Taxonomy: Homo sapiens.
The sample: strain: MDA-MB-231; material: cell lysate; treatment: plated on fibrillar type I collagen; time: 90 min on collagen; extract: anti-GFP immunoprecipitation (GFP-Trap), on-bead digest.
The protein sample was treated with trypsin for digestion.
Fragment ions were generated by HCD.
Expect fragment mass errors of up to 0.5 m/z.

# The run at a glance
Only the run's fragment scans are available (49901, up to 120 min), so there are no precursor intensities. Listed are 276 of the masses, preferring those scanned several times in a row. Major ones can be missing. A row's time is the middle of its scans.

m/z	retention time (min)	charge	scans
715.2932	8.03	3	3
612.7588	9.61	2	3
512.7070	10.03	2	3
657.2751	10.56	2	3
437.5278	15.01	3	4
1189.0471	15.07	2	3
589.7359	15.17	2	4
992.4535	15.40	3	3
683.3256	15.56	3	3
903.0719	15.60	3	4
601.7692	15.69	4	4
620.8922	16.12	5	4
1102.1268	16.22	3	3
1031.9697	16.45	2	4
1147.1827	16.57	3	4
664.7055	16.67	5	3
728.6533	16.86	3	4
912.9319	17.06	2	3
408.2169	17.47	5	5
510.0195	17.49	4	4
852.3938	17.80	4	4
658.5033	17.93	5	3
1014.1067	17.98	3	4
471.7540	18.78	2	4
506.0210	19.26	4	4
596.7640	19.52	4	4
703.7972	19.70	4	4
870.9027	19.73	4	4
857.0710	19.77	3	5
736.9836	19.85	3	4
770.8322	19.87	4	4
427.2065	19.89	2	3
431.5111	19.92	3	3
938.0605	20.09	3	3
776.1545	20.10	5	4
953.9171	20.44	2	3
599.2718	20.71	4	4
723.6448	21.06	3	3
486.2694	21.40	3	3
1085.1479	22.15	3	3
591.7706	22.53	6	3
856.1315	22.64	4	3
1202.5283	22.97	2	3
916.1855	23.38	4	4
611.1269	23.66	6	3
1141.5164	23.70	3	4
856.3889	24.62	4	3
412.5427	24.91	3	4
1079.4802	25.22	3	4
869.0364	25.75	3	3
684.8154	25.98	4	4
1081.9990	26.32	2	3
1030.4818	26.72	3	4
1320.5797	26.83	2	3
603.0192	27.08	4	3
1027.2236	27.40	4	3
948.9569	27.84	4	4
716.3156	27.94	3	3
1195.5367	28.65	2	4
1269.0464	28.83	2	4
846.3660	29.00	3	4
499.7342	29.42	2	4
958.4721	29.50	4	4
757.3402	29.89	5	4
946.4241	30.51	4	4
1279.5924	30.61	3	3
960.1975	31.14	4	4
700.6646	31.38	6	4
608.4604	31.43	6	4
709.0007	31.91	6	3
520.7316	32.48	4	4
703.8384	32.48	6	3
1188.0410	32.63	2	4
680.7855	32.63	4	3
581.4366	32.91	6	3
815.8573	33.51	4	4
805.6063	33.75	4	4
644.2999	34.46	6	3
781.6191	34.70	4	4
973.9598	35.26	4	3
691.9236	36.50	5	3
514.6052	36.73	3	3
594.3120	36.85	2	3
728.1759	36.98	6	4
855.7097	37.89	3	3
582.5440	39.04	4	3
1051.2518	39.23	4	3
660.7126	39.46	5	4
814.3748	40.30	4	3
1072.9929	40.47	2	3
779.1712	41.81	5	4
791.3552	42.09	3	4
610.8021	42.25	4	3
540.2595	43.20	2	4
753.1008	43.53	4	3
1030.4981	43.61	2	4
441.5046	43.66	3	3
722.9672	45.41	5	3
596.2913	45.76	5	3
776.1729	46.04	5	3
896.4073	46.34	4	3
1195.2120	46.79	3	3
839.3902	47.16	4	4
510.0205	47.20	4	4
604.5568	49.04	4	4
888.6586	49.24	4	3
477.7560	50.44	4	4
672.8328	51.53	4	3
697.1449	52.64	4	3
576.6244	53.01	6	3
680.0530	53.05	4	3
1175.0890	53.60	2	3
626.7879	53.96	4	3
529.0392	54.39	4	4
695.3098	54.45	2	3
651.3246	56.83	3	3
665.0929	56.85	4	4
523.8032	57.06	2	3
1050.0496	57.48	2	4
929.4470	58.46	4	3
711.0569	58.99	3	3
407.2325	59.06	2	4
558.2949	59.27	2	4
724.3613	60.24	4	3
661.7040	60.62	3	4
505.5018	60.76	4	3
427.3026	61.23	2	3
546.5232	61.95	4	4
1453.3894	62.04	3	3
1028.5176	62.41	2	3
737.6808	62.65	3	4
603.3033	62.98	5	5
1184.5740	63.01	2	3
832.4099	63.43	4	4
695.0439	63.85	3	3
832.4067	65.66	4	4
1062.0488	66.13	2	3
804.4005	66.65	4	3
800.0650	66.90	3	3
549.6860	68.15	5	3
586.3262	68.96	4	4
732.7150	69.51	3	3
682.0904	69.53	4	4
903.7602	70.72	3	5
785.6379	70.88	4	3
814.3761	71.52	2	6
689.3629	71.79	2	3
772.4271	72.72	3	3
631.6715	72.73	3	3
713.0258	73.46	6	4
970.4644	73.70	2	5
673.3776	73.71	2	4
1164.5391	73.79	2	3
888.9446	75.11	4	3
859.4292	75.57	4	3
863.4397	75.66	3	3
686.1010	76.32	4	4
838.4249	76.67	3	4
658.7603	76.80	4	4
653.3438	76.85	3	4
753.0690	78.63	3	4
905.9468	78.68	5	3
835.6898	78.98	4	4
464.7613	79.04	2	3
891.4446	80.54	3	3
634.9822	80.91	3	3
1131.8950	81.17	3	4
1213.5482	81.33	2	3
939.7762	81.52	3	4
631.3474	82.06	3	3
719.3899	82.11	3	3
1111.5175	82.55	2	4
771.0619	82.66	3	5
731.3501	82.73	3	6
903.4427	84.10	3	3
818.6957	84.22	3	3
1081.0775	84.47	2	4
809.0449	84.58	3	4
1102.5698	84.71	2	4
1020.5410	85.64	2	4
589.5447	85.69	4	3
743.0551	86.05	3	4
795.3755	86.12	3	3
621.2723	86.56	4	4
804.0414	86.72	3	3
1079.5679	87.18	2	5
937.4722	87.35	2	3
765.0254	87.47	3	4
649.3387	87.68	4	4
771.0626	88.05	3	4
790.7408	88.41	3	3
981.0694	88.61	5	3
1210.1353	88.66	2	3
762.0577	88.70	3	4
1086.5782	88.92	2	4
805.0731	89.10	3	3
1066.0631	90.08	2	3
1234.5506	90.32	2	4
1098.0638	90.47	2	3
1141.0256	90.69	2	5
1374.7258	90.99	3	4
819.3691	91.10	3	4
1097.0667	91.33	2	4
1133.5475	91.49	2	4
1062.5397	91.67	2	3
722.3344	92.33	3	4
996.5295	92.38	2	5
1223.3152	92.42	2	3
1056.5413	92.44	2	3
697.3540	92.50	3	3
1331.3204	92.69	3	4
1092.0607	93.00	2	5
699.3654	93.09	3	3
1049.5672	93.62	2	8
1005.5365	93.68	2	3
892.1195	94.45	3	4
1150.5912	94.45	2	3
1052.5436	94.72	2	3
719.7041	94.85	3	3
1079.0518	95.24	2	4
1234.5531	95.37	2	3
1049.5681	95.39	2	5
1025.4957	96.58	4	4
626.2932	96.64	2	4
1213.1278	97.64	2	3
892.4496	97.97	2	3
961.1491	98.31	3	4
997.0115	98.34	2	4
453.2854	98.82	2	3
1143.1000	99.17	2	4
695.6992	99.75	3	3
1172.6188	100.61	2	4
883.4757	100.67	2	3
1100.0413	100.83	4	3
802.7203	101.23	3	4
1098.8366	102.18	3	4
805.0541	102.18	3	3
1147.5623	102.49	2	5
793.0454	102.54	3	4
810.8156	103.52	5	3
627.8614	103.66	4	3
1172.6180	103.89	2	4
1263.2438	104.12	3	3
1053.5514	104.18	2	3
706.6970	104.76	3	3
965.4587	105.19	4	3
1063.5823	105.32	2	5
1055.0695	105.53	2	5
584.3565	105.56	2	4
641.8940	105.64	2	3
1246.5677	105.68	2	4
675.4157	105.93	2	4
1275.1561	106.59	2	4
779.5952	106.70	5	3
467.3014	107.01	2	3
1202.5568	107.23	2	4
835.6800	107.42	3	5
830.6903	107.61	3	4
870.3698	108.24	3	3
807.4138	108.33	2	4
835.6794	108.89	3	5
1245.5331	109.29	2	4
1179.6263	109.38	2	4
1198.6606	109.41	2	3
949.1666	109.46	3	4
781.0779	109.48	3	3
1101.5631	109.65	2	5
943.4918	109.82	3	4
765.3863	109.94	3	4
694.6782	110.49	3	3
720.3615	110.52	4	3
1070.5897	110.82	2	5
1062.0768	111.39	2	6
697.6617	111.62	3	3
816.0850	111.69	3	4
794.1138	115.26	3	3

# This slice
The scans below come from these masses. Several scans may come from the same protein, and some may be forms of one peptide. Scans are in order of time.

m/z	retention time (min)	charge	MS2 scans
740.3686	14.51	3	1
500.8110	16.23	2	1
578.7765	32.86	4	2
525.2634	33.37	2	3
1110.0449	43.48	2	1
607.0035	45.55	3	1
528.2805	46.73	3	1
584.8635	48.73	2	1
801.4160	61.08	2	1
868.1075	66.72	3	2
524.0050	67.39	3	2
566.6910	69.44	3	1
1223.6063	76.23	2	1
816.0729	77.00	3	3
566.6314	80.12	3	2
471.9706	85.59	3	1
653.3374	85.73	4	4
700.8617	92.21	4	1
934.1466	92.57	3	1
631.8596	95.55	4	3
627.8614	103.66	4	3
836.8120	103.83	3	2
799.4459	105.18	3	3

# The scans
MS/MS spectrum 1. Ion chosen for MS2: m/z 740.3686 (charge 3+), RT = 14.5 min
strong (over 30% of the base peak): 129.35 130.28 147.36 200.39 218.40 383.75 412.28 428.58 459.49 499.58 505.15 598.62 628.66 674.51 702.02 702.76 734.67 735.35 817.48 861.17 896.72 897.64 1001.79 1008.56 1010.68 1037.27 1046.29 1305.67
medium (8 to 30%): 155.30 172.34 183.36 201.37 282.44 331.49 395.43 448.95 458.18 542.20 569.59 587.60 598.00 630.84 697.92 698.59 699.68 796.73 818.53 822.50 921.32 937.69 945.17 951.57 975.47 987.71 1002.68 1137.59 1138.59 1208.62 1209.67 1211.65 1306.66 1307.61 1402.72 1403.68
What each peak is: y1 at 147.36; y2 at 218.40; y3 at 331.49; y4 at 428.58; y5 at 499.58; y6 at 628.66; y8 at 822.50; y9 at 951.57; y10 at 1008.56; y10(2+) at 505.15; y11 at 1137.59; y12 at 1208.62; y13 at 1305.67; y14 at 1402.72; y14(2+) at 702.02; y20(2+) at 1010.68; y21(2+) at 1046.29; y21(3+) at 697.92; b2 at 200.39; b5 at 459.49; b6 at 587.60; b9(2+) at 458.18; b11(2+) at 542.20; b12 at 1211.65; b16(2+) at 796.73; b17(2+) at 861.17; b18(2+) at 896.72; b19(2+) at 945.17; b20(2+) at 1001.79; b21(2+) at 1037.27; y1-H2O at 129.35; b2-NH3 at 183.36; b7-H2O at 698.59; a2 at 172.34; y11(2+) or b6-H2O at 569.59; prec-H2O(3+) at 734.67; y11 13C at 1138.59; y12 13C at 1209.67; y13 13C at 1306.66; y14 13C at 1403.68
ID: KASGDKETPPAEGEGHEAPIAK [confident]
Protein: SH3 and PX domain-containing protein 2A (SH3PXD2A, Q5TCZ1)

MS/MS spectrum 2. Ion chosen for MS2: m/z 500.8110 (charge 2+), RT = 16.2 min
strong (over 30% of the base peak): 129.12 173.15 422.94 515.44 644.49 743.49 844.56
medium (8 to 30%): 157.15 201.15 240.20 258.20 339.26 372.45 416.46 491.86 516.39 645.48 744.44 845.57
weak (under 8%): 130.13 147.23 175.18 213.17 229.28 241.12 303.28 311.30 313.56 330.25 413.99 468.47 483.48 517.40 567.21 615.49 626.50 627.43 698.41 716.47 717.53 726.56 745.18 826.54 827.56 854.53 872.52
What each peak is: y1 at 147.23; y2 at 303.28; y3 at 416.46; y4 at 515.44; y5 at 644.49; y6 at 743.49; y6(2+) at 372.45; y7 at 844.56; y7(2+) at 422.94; b2 at 157.15; b3 at 258.20; b7 at 698.41; b8 at 854.53; y5-H2O at 626.50; y6-NH3 at 726.56; b3-H2O at 240.20; b4-H2O at 339.26; a2 at 129.12; prec-H2O(2+) at 491.86; y5 13C at 645.48; y6 13C at 744.44; y7 13C at 845.57
ID: GVTVEVIRK [confident]
Protein: SH3 and PX domain-containing protein 2A (SH3PXD2A, Q5TCZ1)

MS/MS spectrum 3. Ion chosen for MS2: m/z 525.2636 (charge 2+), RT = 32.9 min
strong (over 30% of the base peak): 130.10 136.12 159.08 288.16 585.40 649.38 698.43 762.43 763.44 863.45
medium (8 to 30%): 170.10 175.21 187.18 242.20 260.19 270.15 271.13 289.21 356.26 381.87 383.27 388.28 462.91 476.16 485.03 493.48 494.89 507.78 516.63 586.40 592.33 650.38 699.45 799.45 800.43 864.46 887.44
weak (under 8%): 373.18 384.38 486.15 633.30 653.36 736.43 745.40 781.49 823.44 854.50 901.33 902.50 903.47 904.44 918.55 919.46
What each peak is: y1 at 175.21; y2 at 289.21; y3 at 388.28; y5 at 592.33; y6 at 649.38; y7 at 762.43; y7(2+) at 381.87; y8 at 863.45; b2 at 288.16; y7-NH3 at 745.40; b2-H2O at 270.15; b3-H2O at 383.27; a2 at 260.19; a3 at 373.18; prec-H2O(2+) at 516.63; y6 13C at 650.38; y7 13C at 763.44; y8 13C at 864.46
ID: WTLGGM[Oxidation]VNR [confident]
Protein: SH3 and PX domain-containing protein 2A (SH3PXD2A, Q5TCZ1)

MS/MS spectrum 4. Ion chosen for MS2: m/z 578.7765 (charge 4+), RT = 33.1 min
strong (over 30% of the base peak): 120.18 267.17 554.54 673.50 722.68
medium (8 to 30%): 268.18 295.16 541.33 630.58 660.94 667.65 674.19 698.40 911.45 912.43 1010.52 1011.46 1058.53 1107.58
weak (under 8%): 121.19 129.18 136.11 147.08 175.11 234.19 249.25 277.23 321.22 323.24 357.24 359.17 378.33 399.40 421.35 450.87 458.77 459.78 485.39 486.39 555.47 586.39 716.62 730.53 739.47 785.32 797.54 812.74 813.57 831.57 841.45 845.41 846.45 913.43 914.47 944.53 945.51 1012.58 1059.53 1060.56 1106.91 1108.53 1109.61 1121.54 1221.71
What each peak is: y1 at 147.08; y2 at 234.19; y3 at 321.22; y4 at 378.33; y5 at 541.33; y7 at 785.32; y9 at 1010.52; y10 at 1107.58; y10(2+) at 554.54; y11 at 1221.71; y12(2+) at 660.94; y15(2+) at 831.57; y17(3+) at 630.58; y18(3+) at 673.50; b2 at 295.16; y1-H2O at 129.18; b2-H2O at 277.23; b6-H2O at 730.53; a2 at 267.17; y19(3+) or b19(3+) at 722.68; imm F at 120.18; imm Y at 136.11; y9 13C at 1011.46; y10 13C at 1108.53
ID: FFEARPEDVNPPKEDYGSSK [confident]
Protein: SH3 and PX domain-containing protein 2A (SH3PXD2A, Q5TCZ1)

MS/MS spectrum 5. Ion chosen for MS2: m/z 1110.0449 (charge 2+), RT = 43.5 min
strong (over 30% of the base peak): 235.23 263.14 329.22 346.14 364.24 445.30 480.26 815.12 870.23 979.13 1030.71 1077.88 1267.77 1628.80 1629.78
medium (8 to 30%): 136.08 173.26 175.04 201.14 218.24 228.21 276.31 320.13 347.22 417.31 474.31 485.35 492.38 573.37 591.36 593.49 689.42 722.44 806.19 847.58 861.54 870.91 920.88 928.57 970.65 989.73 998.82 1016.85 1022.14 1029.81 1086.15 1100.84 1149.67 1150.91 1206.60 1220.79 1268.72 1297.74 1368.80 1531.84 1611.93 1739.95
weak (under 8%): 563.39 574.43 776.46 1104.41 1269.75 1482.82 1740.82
What each peak is: y2 at 276.31; y4 at 480.26; y5 at 593.49; y6 at 722.44; y11 at 1267.77; y12 at 1368.80; y13 at 1531.84; y14 at 1628.80; y14(2+) at 815.12; y16(2+) at 928.57; y17(2+) at 979.13; b2 at 263.14; b3 at 364.24; b5 at 591.36; b15 at 1739.95; b3-H2O at 346.14; b4-H2O at 445.30; b5-H2O at 573.37; b10-H2O at 1149.67; a2 at 235.23; a5 at 563.39; y11 13C at 1268.72; y14 13C at 1629.78; b15 13C at 1740.82
ID: YVTVQPYTSQSKDEIGFEK [confident]
Protein: SH3 and PX domain-containing protein 2A (SH3PXD2A, Q5TCZ1)

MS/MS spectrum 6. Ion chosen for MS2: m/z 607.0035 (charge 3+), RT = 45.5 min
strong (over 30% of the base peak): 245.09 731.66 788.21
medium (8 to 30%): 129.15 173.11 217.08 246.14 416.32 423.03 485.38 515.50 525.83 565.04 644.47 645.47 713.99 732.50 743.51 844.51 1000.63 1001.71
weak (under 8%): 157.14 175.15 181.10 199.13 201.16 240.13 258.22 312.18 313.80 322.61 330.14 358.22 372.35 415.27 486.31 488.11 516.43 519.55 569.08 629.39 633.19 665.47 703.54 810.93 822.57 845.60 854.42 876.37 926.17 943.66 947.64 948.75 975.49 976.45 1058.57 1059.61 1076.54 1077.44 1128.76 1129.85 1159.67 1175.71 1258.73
Relative to scan 2, this peptide measures about 818.38 Da heavier. Recurring here: scan 2's y3, y4, y5, y6, y6(2+), y7 and y7(2+). Moved by the same mass: that scan's b2 to 975.49 (b9 here), b3 to 1076.54 (b10 here).
What each peak is: y3 at 416.32; y4 at 515.50; y4(2+) at 258.22; y5 at 644.47; y6 at 743.51; y6(2+) at 372.35; y7 at 844.51; y7(2+) at 423.03; y8 at 943.66; y9 at 1000.63; y10 at 1128.76; y10(2+) at 565.04; y11(2+) at 629.39; y13(2+) at 731.66; y14(2+) at 788.21; y14(3+) at 525.83; b2 at 245.09; b3 at 358.22; b4 at 415.27; b8 at 876.37; b9 at 975.49; b10 at 1076.54; b11 at 1175.71; y1-H2O at 129.15; b10-H2O at 1058.57; a2 at 217.08; a3 at 330.14; y5 13C at 645.47; y7 13C at 845.60; b9 13C at 976.45; y9 13C at 1001.71; b10-H2O 13C at 1059.61; b10 13C at 1077.44; y10 13C at 1129.85
ID: DEIGFEKGVTVEVIRK [confident]
Protein: SH3 and PX domain-containing protein 2A (SH3PXD2A, Q5TCZ1)

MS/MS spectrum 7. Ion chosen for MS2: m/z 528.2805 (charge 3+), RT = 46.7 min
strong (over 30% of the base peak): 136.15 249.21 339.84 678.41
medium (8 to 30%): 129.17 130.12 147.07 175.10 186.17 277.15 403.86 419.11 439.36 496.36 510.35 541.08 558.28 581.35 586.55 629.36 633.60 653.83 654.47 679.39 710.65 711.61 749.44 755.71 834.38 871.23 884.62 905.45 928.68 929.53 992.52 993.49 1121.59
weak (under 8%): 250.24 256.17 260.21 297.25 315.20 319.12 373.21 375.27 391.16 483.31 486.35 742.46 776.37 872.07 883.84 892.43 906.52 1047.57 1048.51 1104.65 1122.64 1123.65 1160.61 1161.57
What each peak is: y1 at 147.07; y2 at 260.21; y4 at 510.35; y5 at 581.35; y6 at 678.41; y6(2+) at 339.84; y7 at 749.44; y7(2+) at 375.27; y9 at 992.52; y10 at 1121.59; y13(2+) at 710.65; b2 at 277.15; b7 at 834.38; b8 at 905.45; b11 at 1160.61; y1-H2O at 129.17; y1-NH3 at 130.12; a2 at 249.21; imm Y at 136.15; y6 13C at 679.39; y9 13C at 993.49; y10 13C at 1122.64; b11 13C at 1161.57
ID: YLGKEGWAPASYLK [confident]
Protein: SH3 and PX domain-containing protein 2A (SH3PXD2A, Q5TCZ1)

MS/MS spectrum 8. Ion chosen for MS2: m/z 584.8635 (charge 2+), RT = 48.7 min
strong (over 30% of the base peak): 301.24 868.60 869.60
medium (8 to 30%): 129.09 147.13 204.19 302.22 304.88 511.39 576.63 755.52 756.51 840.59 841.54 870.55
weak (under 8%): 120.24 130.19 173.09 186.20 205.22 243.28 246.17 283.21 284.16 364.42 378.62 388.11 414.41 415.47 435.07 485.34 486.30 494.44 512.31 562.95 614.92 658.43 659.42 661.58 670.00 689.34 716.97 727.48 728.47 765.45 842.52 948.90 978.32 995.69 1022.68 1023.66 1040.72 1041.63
What each peak is: y1 at 147.13; y2 at 204.19; y3 at 301.24; y4 at 414.41; y6 at 658.43; y9 at 1040.72; b4 at 511.39; b5(2+) at 304.88; b6 at 755.52; b7 at 868.60; b9 at 1022.68; y1-H2O at 129.09; y2-H2O at 186.20; y3-H2O at 283.21; y9-NH3 at 1023.66; b4-NH3 at 494.44; a6 at 727.48; a7 at 840.59; imm F at 120.24; b4 13C at 512.31
ID: QRIIPFLPGK [confident]
Protein: SH3 and PX domain-containing protein 2A (SH3PXD2A, Q5TCZ1) (or a close relative)

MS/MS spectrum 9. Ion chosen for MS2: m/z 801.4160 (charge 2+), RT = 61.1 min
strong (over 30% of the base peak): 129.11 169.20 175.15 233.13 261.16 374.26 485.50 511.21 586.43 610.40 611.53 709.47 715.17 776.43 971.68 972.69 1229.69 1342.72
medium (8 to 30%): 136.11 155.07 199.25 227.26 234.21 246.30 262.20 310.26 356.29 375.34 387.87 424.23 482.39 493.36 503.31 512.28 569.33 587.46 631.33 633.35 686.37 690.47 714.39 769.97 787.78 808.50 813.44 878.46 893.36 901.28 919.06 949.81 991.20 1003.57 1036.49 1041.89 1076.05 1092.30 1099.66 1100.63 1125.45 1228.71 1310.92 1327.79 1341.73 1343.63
What each peak is: y2 at 310.26; y3 at 424.23; y4 at 511.21; y5 at 610.40; y6 at 709.47; y7 at 808.50; y8 at 971.68; y9 at 1099.66; y10 at 1228.71; y11 at 1341.73; b2 at 261.16; b3 at 374.26; b4 at 503.31; b5 at 631.33; y1-H2O at 129.11; y4-H2O at 493.36; b3-H2O at 356.29; b6-H2O at 776.43; a2 at 233.13; imm Y at 136.11; y4 13C at 512.28
ID: M[Oxidation]ILEQYVVVSNYK [confident]
Protein: SH3 and PX domain-containing protein 2A (SH3PXD2A, Q5TCZ1)

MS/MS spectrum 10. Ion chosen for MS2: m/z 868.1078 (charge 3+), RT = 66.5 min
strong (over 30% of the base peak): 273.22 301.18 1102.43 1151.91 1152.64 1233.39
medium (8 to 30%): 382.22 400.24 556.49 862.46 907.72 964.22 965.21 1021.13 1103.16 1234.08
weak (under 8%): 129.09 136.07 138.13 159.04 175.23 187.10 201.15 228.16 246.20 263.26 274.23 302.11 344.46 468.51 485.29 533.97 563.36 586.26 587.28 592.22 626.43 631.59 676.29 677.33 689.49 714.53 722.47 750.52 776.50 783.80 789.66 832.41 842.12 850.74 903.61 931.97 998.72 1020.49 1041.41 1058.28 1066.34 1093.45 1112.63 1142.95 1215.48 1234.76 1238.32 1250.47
What each peak is: y1 at 175.23; y9(2+) at 556.49; y12(2+) at 750.52; y14(2+) at 850.74; y15(2+) at 907.72; y16(2+) at 964.22; y17(2+) at 1020.49; y18(2+) at 1102.43; y19(2+) at 1151.91; y20(2+) at 1233.39; b2 at 301.18; b3 at 400.24; b4 at 563.36; b5 at 676.29; b7 at 903.61; b17(2+) at 998.72; b3-H2O at 382.22; a2 at 273.22; prec-H2O(3+) at 862.46; imm Y at 136.07; imm W at 159.04; b5 13C at 677.33
ID: HYVYIINVTWSDSTSQTIYRR [confident]
Protein: SH3 and PX domain-containing protein 2A (SH3PXD2A, Q5TCZ1)

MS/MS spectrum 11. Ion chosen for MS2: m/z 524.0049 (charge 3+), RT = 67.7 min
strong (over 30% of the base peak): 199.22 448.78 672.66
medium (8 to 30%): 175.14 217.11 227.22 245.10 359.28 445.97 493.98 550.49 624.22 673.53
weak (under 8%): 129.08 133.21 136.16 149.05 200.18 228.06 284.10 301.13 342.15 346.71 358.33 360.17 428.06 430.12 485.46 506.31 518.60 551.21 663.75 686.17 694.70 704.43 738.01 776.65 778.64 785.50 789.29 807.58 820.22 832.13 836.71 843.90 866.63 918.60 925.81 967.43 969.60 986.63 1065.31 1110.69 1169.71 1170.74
What each peak is: y1 at 175.14; y5 at 704.43; y8 at 986.63; y8(2+) at 493.98; y9(2+) at 550.49; y10(2+) at 624.22; y11(2+) at 672.66; y11(3+) at 448.78; b2 at 227.22; b8 at 866.63; a2 at 199.22
ID: IIPFLPGKILFRR [confident]
Protein: SH3 and PX domain-containing protein 2A (SH3PXD2A, Q5TCZ1) (or a close relative)

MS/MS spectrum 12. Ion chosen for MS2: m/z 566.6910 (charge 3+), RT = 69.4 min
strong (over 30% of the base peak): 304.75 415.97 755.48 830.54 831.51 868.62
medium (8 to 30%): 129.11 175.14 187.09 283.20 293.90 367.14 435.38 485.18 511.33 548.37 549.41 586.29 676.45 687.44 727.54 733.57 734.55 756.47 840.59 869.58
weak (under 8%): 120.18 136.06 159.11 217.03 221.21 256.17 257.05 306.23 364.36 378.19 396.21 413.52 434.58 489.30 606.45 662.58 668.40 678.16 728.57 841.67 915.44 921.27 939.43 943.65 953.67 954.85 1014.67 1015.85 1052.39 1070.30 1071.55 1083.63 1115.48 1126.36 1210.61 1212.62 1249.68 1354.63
Relative to scan 8, the neutral mass is about 529.34 Da heavier. Recurring here: that scan's b4, b5(2+), b6 and b7. Moved by the same mass: scan 8's y1 to 676.45 (y5 here), y2 to 733.57 (y6 here), y3 to 830.54 (y7 here), y4 to 943.65 (y8 here).
What each peak is: y1 at 175.14; y3 at 435.38; y4 at 548.37; y5 at 676.45; y6 at 733.57; y6(2+) at 367.14; y7 at 830.54; y7(2+) at 415.97; y8 at 943.65; y9(3+) at 364.36; b4 at 511.33; b4(2+) at 256.17; b5(2+) at 304.75; b6 at 755.48; b7 at 868.62; a6 at 727.54; a7 at 840.59; imm F at 120.18; y6 13C at 734.55; b6 13C at 756.47; y7 13C at 831.51; b7 13C at 869.58
ID: QRIIPFLPGKILFR [confident]
Protein: SH3 and PX domain-containing protein 2A (SH3PXD2A, Q5TCZ1) (or a close relative)

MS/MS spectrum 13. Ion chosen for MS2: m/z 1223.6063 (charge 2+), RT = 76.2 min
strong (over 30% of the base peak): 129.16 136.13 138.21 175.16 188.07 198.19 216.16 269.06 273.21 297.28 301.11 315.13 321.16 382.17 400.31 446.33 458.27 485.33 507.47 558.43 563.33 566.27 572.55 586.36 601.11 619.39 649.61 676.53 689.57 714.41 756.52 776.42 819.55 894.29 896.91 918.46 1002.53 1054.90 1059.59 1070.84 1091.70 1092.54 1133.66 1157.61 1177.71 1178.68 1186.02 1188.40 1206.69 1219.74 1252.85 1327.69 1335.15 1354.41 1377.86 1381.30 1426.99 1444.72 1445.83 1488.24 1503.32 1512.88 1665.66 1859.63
Relative to scan 10, the neutral mass is about 156.10 Da lighter. Recurring here: scan 10's b2, b3, b4, b5 and y1.
What each peak is: y1 at 175.16; y10 at 1157.61; y12 at 1444.72; b2 at 301.11; b3 at 400.31; b4 at 563.33; b5 at 676.53; b8 at 1002.53; a2 at 273.21; imm Y at 136.13; y12 13C at 1445.83
ID: HYVYIINVTWSDSTSQTIYR [probable]
Protein: SH3 and PX domain-containing protein 2A (SH3PXD2A, Q5TCZ1)

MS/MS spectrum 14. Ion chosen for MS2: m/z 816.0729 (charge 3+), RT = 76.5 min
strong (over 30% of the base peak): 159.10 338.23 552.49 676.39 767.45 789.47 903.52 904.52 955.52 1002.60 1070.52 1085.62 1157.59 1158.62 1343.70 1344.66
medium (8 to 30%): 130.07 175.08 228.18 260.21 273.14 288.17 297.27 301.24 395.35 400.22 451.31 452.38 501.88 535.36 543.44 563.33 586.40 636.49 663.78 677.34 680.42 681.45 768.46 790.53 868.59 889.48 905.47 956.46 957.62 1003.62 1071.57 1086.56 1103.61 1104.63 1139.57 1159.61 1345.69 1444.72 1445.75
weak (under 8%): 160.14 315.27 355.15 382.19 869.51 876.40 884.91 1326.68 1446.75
Same neutral mass as scan 13, at another charge and at about the same time. Recurring here: scan 13's b2, b3, b4, b5, b8, y1, y10 and y12.
What each peak is: y1 at 175.08; y2 at 338.23; y3 at 451.31; y5 at 680.42; y6 at 767.45; y7 at 868.59; y8 at 955.52; y9 at 1070.52; y10 at 1157.59; y11 at 1343.70; y12 at 1444.72; b2 at 301.24; b3 at 400.22; b4 at 563.33; b5 at 676.39; b6 at 789.47; b6(2+) at 395.35; b7 at 903.52; b7(2+) at 452.38; b8 at 1002.60; b8(2+) at 501.88; b9 at 1103.61; y10-H2O at 1139.57; y11-NH3 at 1326.68; b3-H2O at 382.19; b9-H2O at 1085.62; b10-H2O(2+) at 636.49; a2 at 273.14; y4 or b9(2+) at 552.49; imm W at 159.10; b5 13C at 677.34; y5 13C at 681.45; y6 13C at 768.46; b6 13C at 790.53; y7 13C at 869.51; b7 13C at 904.52; y8 13C at 956.46; b8 13C at 1003.62; y9 13C at 1071.57; b9 13C at 1104.63; y10 13C at 1158.62; y11 13C at 1344.66; y12 13C at 1445.75
ID: HYVYIINVTWSDSTSQTIYR [confident]
Protein: SH3 and PX domain-containing protein 2A (SH3PXD2A, Q5TCZ1)

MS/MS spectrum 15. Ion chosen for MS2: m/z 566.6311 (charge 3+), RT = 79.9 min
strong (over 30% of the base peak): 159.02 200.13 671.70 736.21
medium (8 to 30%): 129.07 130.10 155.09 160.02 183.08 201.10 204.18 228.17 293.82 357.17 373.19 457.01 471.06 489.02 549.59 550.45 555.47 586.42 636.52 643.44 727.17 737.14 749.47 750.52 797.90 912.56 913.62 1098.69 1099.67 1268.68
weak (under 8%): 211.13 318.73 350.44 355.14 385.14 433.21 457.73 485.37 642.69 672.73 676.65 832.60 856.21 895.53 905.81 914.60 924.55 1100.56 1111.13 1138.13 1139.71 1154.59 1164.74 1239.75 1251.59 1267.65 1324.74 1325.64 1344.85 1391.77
What each peak is: y2 at 204.18; y5 at 636.52; y5(2+) at 318.73; y6 at 749.47; y7 at 912.56; y7(2+) at 457.01; y8 at 1098.69; y8(2+) at 549.59; y10(2+) at 671.70; y11(2+) at 736.21; b2 at 228.17; b3 at 357.17; y1-H2O at 129.07; y7-NH3 at 895.53; y9-NH3 at 1267.65; y10-NH3 at 1324.74; b2-NH3 at 211.13; a2 at 200.13; imm W at 159.02; y7 13C at 913.62
ID: NLEGWWYIRYLGK [confident]
Protein: SH3 and PX domain-containing protein 2A (SH3PXD2A, Q5TCZ1)

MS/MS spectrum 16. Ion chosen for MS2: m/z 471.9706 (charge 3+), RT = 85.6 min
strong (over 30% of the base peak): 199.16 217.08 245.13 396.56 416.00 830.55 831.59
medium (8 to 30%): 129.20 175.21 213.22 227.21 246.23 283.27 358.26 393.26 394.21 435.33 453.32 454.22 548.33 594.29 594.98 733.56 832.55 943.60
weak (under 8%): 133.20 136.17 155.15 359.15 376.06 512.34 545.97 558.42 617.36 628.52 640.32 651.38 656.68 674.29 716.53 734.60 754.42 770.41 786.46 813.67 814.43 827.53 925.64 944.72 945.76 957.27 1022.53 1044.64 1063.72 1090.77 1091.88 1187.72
Against scan 11, this peptide measures about 156.10 Da lighter. Shared peaks include scan 11's b2 and y1. Shifted by that mass, divided by the ion's charge: scan 11's y5 to 548.33 (y4 here), y8 to 830.55 (y7 here), y8(2+) to 416.00 (y7(2+) here), y10(2+) to 545.97 (y9(2+) here), y11(2+) to 594.29 (y10(2+) here).
What each peak is: y1 at 175.21; y3 at 435.33; y4 at 548.33; y6 at 733.56; y6(3+) at 245.13; y7 at 830.55; y7(2+) at 416.00; y8 at 943.60; y9 at 1090.77; y9(2+) at 545.97; y10 at 1187.72; y10(2+) at 594.29; y10(3+) at 396.56; b2 at 227.21; b4-H2O at 453.32; a2 at 199.16; y6 13C at 734.60; y7 13C at 831.59; y8 13C at 944.72
ID: IIPFLPGKILFR [confident]
Protein: SH3 and PX domain-containing protein 2A (SH3PXD2A, Q5TCZ1) (or a close relative)

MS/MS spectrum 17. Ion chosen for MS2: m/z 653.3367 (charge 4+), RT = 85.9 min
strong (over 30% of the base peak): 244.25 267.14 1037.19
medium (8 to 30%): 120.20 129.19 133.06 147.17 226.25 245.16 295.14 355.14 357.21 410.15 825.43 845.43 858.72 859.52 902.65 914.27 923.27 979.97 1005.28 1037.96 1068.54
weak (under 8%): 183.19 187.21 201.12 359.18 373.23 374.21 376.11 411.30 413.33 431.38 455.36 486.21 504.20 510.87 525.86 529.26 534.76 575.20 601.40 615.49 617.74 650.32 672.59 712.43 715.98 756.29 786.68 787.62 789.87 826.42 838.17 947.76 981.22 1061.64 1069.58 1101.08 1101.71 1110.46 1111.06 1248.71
What each peak is: y1 at 147.17; y2 at 244.25; y3 at 359.18; y5 at 615.49; y10 at 1068.54; y10(2+) at 534.76; y12(2+) at 672.59; y14(2+) at 786.68; y19(2+) at 1101.08; b2 at 295.14; b3 at 410.15; y1-H2O at 129.19; y2-H2O at 226.25; y7-NH3 at 712.43; a2 at 267.14; b3 13C at 411.30; y10 13C at 1069.58
ID: FFDLQM[Oxidation]QLLDKFPIEGGQKDPK [confident]
Protein: SH3 and PX domain-containing protein 2A (SH3PXD2A, Q5TCZ1)

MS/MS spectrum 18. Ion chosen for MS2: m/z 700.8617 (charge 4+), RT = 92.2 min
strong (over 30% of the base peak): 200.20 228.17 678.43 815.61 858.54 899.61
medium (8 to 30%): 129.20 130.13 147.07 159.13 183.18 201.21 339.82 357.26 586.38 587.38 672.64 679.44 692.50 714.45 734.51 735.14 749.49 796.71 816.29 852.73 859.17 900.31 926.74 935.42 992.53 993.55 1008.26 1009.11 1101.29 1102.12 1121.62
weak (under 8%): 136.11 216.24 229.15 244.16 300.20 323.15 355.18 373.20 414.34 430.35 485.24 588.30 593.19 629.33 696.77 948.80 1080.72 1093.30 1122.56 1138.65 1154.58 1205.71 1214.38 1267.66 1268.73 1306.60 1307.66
Relative to scan 15, this peptide measures about 1102.55 Da heavier. Recurring here: scan 15's b2 and b3. Moved by the same mass, divided by the ion's charge: that scan's y2 to 1306.60 (y12 here), y7(2+) to 1008.26 (y17(2+) here), y8(2+) to 1101.29 (y18(2+) here).
What each peak is: y1 at 147.07; y6 at 678.43; y6(2+) at 339.82; y7 at 749.49; y8 at 935.42; y9 at 992.53; y10 at 1121.62; y12 at 1306.60; y16(2+) at 926.74; y17(2+) at 1008.26; y17(3+) at 672.64; y18(2+) at 1101.29; y18(3+) at 734.51; y19(3+) at 796.71; y20(3+) at 815.61; y21(3+) at 858.54; b2 at 228.17; b3 at 357.26; b4 at 414.34; y1-H2O at 129.20; a2 at 200.20; imm Y at 136.11; imm W at 159.13; y6 13C at 679.44; y9 13C at 993.55; y10 13C at 1122.56; y12 13C at 1307.66
ID: NLEGWWYIRYLGKEGWAPASYLK [confident]
Protein: SH3 and PX domain-containing protein 2A (SH3PXD2A, Q5TCZ1)

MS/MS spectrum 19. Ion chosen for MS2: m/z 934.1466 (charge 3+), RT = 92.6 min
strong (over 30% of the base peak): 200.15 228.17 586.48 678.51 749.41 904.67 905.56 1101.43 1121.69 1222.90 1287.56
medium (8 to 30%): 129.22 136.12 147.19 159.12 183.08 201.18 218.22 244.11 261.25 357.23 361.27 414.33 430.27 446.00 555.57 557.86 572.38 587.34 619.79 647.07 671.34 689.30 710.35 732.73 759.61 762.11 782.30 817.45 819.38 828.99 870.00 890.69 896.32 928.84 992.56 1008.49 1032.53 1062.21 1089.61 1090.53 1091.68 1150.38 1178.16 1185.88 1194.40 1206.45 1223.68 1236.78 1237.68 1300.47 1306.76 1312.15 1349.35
Same neutral mass as scan 18, at another charge and at about the same time. Recurring here: that scan's y1, y6, y7, y9, y10, y12, y17(2+) and y18(2+).
What each peak is: y1 at 147.19; y6 at 678.51; y7 at 749.41; y9 at 992.56; y10 at 1121.69; y12 at 1306.76; y13(2+) at 710.35; y15(2+) at 870.00; y17(2+) at 1008.49; y18(2+) at 1101.43; y19(2+) at 1194.40; y20(2+) at 1222.90; y21(2+) at 1287.56; b2 at 228.17; b3 at 357.23; b4 at 414.33; b14(2+) at 904.67; b17(2+) at 1062.21; y1-H2O at 129.22; a2 at 200.15; imm Y at 136.12; imm W at 159.12
ID: NLEGWWYIRYLGKEGWAPASYLK [confident]
Protein: SH3 and PX domain-containing protein 2A (SH3PXD2A, Q5TCZ1)

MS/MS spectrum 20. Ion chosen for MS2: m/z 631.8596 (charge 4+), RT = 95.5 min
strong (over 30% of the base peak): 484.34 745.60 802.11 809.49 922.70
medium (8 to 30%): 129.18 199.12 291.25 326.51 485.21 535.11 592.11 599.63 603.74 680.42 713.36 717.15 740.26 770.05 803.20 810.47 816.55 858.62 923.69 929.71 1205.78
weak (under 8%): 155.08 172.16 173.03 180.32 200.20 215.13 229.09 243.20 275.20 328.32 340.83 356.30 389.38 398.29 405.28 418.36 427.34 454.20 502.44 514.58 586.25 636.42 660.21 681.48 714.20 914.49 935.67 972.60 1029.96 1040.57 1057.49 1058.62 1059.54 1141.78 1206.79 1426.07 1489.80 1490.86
What each peak is: y2 at 275.20; y3 at 389.38; y4 at 502.44; y7 at 816.55; y8 at 929.71; y9 at 1058.62; y10 at 1205.78; y12(2+) at 717.15; y13 at 1489.80; y13(2+) at 745.60; y14(2+) at 802.11; y14(3+) at 535.11; y15(2+) at 858.62; y17(2+) at 972.60; y21(2+) at 1141.78; b2 at 243.20; b3 at 356.30; b4 at 427.34; b5 at 484.34; b6(2+) at 291.25; b7 at 680.42; b7(2+) at 340.83; b8 at 809.49; b8(2+) at 405.28; b9 at 922.70; y1-H2O at 129.18; a2 at 215.13; a3 at 328.32; b12(2+) or y10(2+) at 603.74; b5 13C at 485.21; b7 13C at 681.48; b8 13C at 810.47; b9 13C at 923.69; y9 13C at 1059.54
ID: KNLAGPVEIIGNIM[Oxidation]EISNLLNKK [confident]
Protein: SH3 and PX domain-containing protein 2A (SH3PXD2A, Q5TCZ1)

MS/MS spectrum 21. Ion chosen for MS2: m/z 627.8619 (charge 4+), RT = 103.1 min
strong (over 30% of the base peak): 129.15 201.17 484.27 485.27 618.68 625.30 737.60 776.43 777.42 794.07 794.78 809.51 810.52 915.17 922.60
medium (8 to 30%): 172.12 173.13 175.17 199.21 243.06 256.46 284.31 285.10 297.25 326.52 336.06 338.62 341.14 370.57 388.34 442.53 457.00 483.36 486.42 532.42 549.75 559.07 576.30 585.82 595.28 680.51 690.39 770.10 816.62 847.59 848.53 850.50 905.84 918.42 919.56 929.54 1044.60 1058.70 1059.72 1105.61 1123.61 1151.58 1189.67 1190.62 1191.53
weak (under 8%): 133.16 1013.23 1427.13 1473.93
Against scan 20, this peptide measures about 15.99 Da lighter. Shared peaks include scan 20's b5, b7, b8, b9, y7, y8 and y9. Shifted by that mass, divided by the ion's charge: scan 20's y10 to 1189.67, y13 to 1473.93, y13(2+) to 737.60, y14(2+) to 794.07, y15(2+) to 850.50.
What each peak is: y7 at 816.62; y8 at 929.54; y9 at 1058.70; y10 at 1189.67; y13 at 1473.93; y13(2+) at 737.60; y14(2+) at 794.07; y15(2+) at 850.50; y16(2+) at 915.17; y18(2+) at 1013.23; y22(2+) at 1190.62; b5 at 484.27; b7 at 680.51; b8 at 809.51; b9 at 922.60; y1-H2O at 129.15; b2 or b5(2+) at 243.06; b8 13C at 810.52; y9 13C at 1059.72
ID: KNLAGPVEIIGNIMEISNLLNKK [confident]
Protein: SH3 and PX domain-containing protein 2A (SH3PXD2A, Q5TCZ1)

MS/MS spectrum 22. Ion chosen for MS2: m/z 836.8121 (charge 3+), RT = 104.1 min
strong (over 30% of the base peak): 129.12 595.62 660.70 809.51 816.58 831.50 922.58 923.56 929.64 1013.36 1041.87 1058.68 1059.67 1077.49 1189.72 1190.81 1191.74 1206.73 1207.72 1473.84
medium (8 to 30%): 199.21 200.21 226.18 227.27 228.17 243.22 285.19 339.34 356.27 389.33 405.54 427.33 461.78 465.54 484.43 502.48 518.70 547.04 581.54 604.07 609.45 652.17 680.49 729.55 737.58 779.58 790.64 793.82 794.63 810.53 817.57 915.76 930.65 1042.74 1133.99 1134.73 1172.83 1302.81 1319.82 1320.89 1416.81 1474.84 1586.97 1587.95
Same neutral mass as scan 21, in a different charge state. Recurring here: scan 21's y7, y8, y9, y10, y13, y13(2+), y18(2+) and y22(2+).
What each peak is: y3 at 389.33; y4 at 502.48; y6 at 729.55; y7 at 816.58; y8 at 929.64; y8(2+) at 465.54; y9 at 1058.68; y10 at 1189.72; y11 at 1302.81; y11(2+) at 652.17; y12 at 1416.81; y13 at 1473.84; y13(2+) at 737.58; y14 at 1586.97; y18(2+) at 1013.36; y19(2+) at 1041.87; y20(2+) at 1077.49; y21(2+) at 1133.99; y22(2+) at 1190.81; b2 at 243.22; b3 at 356.27; b4 at 427.33; b6 at 581.54; b7 at 680.49; b8 at 809.51; b8(2+) at 405.54; b9 at 922.58; b9(2+) at 461.78; b10(2+) at 518.70; b11(2+) at 547.04; b12 at 1206.73; b12(2+) at 604.07; b13 at 1319.82; b13(2+) at 660.70; b15(2+) at 790.64; y1-H2O at 129.12; b2-NH3 at 226.18; b3-NH3 at 339.34; b5 or y4-H2O at 484.43; y10(2+) or b12-NH3(2+) at 595.62; b8 13C at 810.53; y7 13C at 817.57; b9 13C at 923.56; y8 13C at 930.65; y9 13C at 1059.67; b12 13C at 1207.72; b13 13C at 1320.89; y13 13C at 1474.84; y14 13C at 1587.95
ID: KNLAGPVEIIGNIMEISNLLNKK [confident]
Protein: SH3 and PX domain-containing protein 2A (SH3PXD2A, Q5TCZ1)

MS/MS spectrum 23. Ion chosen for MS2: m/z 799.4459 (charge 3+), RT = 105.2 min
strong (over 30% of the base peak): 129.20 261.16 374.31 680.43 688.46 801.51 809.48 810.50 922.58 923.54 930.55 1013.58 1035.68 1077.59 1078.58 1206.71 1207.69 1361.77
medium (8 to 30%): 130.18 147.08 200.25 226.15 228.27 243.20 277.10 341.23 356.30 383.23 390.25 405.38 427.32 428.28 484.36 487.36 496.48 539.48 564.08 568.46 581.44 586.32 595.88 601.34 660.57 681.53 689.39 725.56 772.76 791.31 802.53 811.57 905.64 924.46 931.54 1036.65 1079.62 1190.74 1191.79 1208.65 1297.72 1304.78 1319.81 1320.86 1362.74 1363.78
Against scan 20, this peptide measures about 128.09 Da lighter. The peaks in common include scan 20's b3, b4, b5, b7, b8, b8(2+) and b9. Moved by the same mass: scan 20's y2 to 147.08 (y1 here), y3 to 261.16 (y2 here), y4 to 374.31 (y3 here), y7 to 688.46 (y6 here), y8 to 801.51 (y7 here).
What each peak is: y1 at 147.08; y2 at 261.16; y3 at 374.31; y4 at 487.36; y5 at 601.34; y6 at 688.46; y7 at 801.51; y8 at 930.55; y9 at 1077.59; y9(2+) at 539.48; y10 at 1190.74; y11 at 1304.78; y12 at 1361.77; b3 at 356.30; b4 at 427.32; b5 at 484.36; b6 at 581.44; b7 at 680.43; b8 at 809.48; b8(2+) at 405.38; b9 at 922.58; b10 at 1035.68; b12 at 1206.71; b13 at 1319.81; b13(2+) at 660.57; y1-H2O at 129.20; b2-NH3 at 226.15; b2 or y2-H2O at 243.20; b4 13C at 428.28; y6 13C at 689.39; y7 13C at 802.53; b8 13C at 810.50; b9 13C at 923.54; y8 13C at 931.54; b10 13C at 1036.65; y9 13C at 1078.58; y10 13C at 1191.79; b13 13C at 1320.86; y12 13C at 1362.74
ID: KNLAGPVEIIGNIM[Oxidation]EISNLLNK [confident]
Protein: SH3 and PX domain-containing protein 2A (SH3PXD2A, Q5TCZ1)

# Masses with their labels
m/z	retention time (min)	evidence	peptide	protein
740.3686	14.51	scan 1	KASGDKETPPAEGEGHEAPIAK	SH3PXD2A
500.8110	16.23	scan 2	GVTVEVIRK	SH3PXD2A
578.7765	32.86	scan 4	FFEARPEDVNPPKEDYGSSK	SH3PXD2A
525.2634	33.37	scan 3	WTLGGM[Oxidation]VNR	SH3PXD2A
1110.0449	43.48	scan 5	YVTVQPYTSQSKDEIGFEK	SH3PXD2A
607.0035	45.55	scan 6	DEIGFEKGVTVEVIRK	SH3PXD2A
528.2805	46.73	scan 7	YLGKEGWAPASYLK	SH3PXD2A
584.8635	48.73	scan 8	QRIIPFLPGK	SH3PXD2A (or a close relative)
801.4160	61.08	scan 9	M[Oxidation]ILEQYVVVSNYK	SH3PXD2A
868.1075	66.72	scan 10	HYVYIINVTWSDSTSQTIYRR	SH3PXD2A
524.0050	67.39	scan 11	IIPFLPGKILFRR	SH3PXD2A (or a close relative)
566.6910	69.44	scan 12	QRIIPFLPGKILFR	SH3PXD2A (or a close relative)
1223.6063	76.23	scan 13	HYVYIINVTWSDSTSQTIYR	SH3PXD2A
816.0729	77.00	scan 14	HYVYIINVTWSDSTSQTIYR	SH3PXD2A
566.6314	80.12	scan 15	NLEGWWYIRYLGK	SH3PXD2A
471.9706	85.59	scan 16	IIPFLPGKILFR	SH3PXD2A (or a close relative)
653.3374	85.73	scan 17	FFDLQM[Oxidation]QLLDKFPIEGGQKDPK	SH3PXD2A
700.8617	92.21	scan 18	NLEGWWYIRYLGKEGWAPASYLK	SH3PXD2A
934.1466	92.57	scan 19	NLEGWWYIRYLGKEGWAPASYLK	SH3PXD2A
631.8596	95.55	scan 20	KNLAGPVEIIGNIM[Oxidation]EISNLLNKK	SH3PXD2A
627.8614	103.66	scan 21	KNLAGPVEIIGNIMEISNLLNKK	SH3PXD2A
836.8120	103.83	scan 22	KNLAGPVEIIGNIMEISNLLNKK	SH3PXD2A
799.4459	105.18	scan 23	KNLAGPVEIIGNIM[Oxidation]EISNLLNK	SH3PXD2A

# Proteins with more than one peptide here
- Scans 1, 2, 3, 4, 5, 6, 7, 8, 9, 10, 11, 12, 13, 14, 15, 16, 17, 18, 19, 20, 21, 22 and 23: 19 peptides of SH3 and PX domain-containing protein 2A (SH3PXD2A, Q5TCZ1). These scans cover residues 23-43, 47-83, 120-139, 166-178, 255-263, 271-321 and 332-375 of its 1133 residues. 4 of the peptides could also come from a close relative.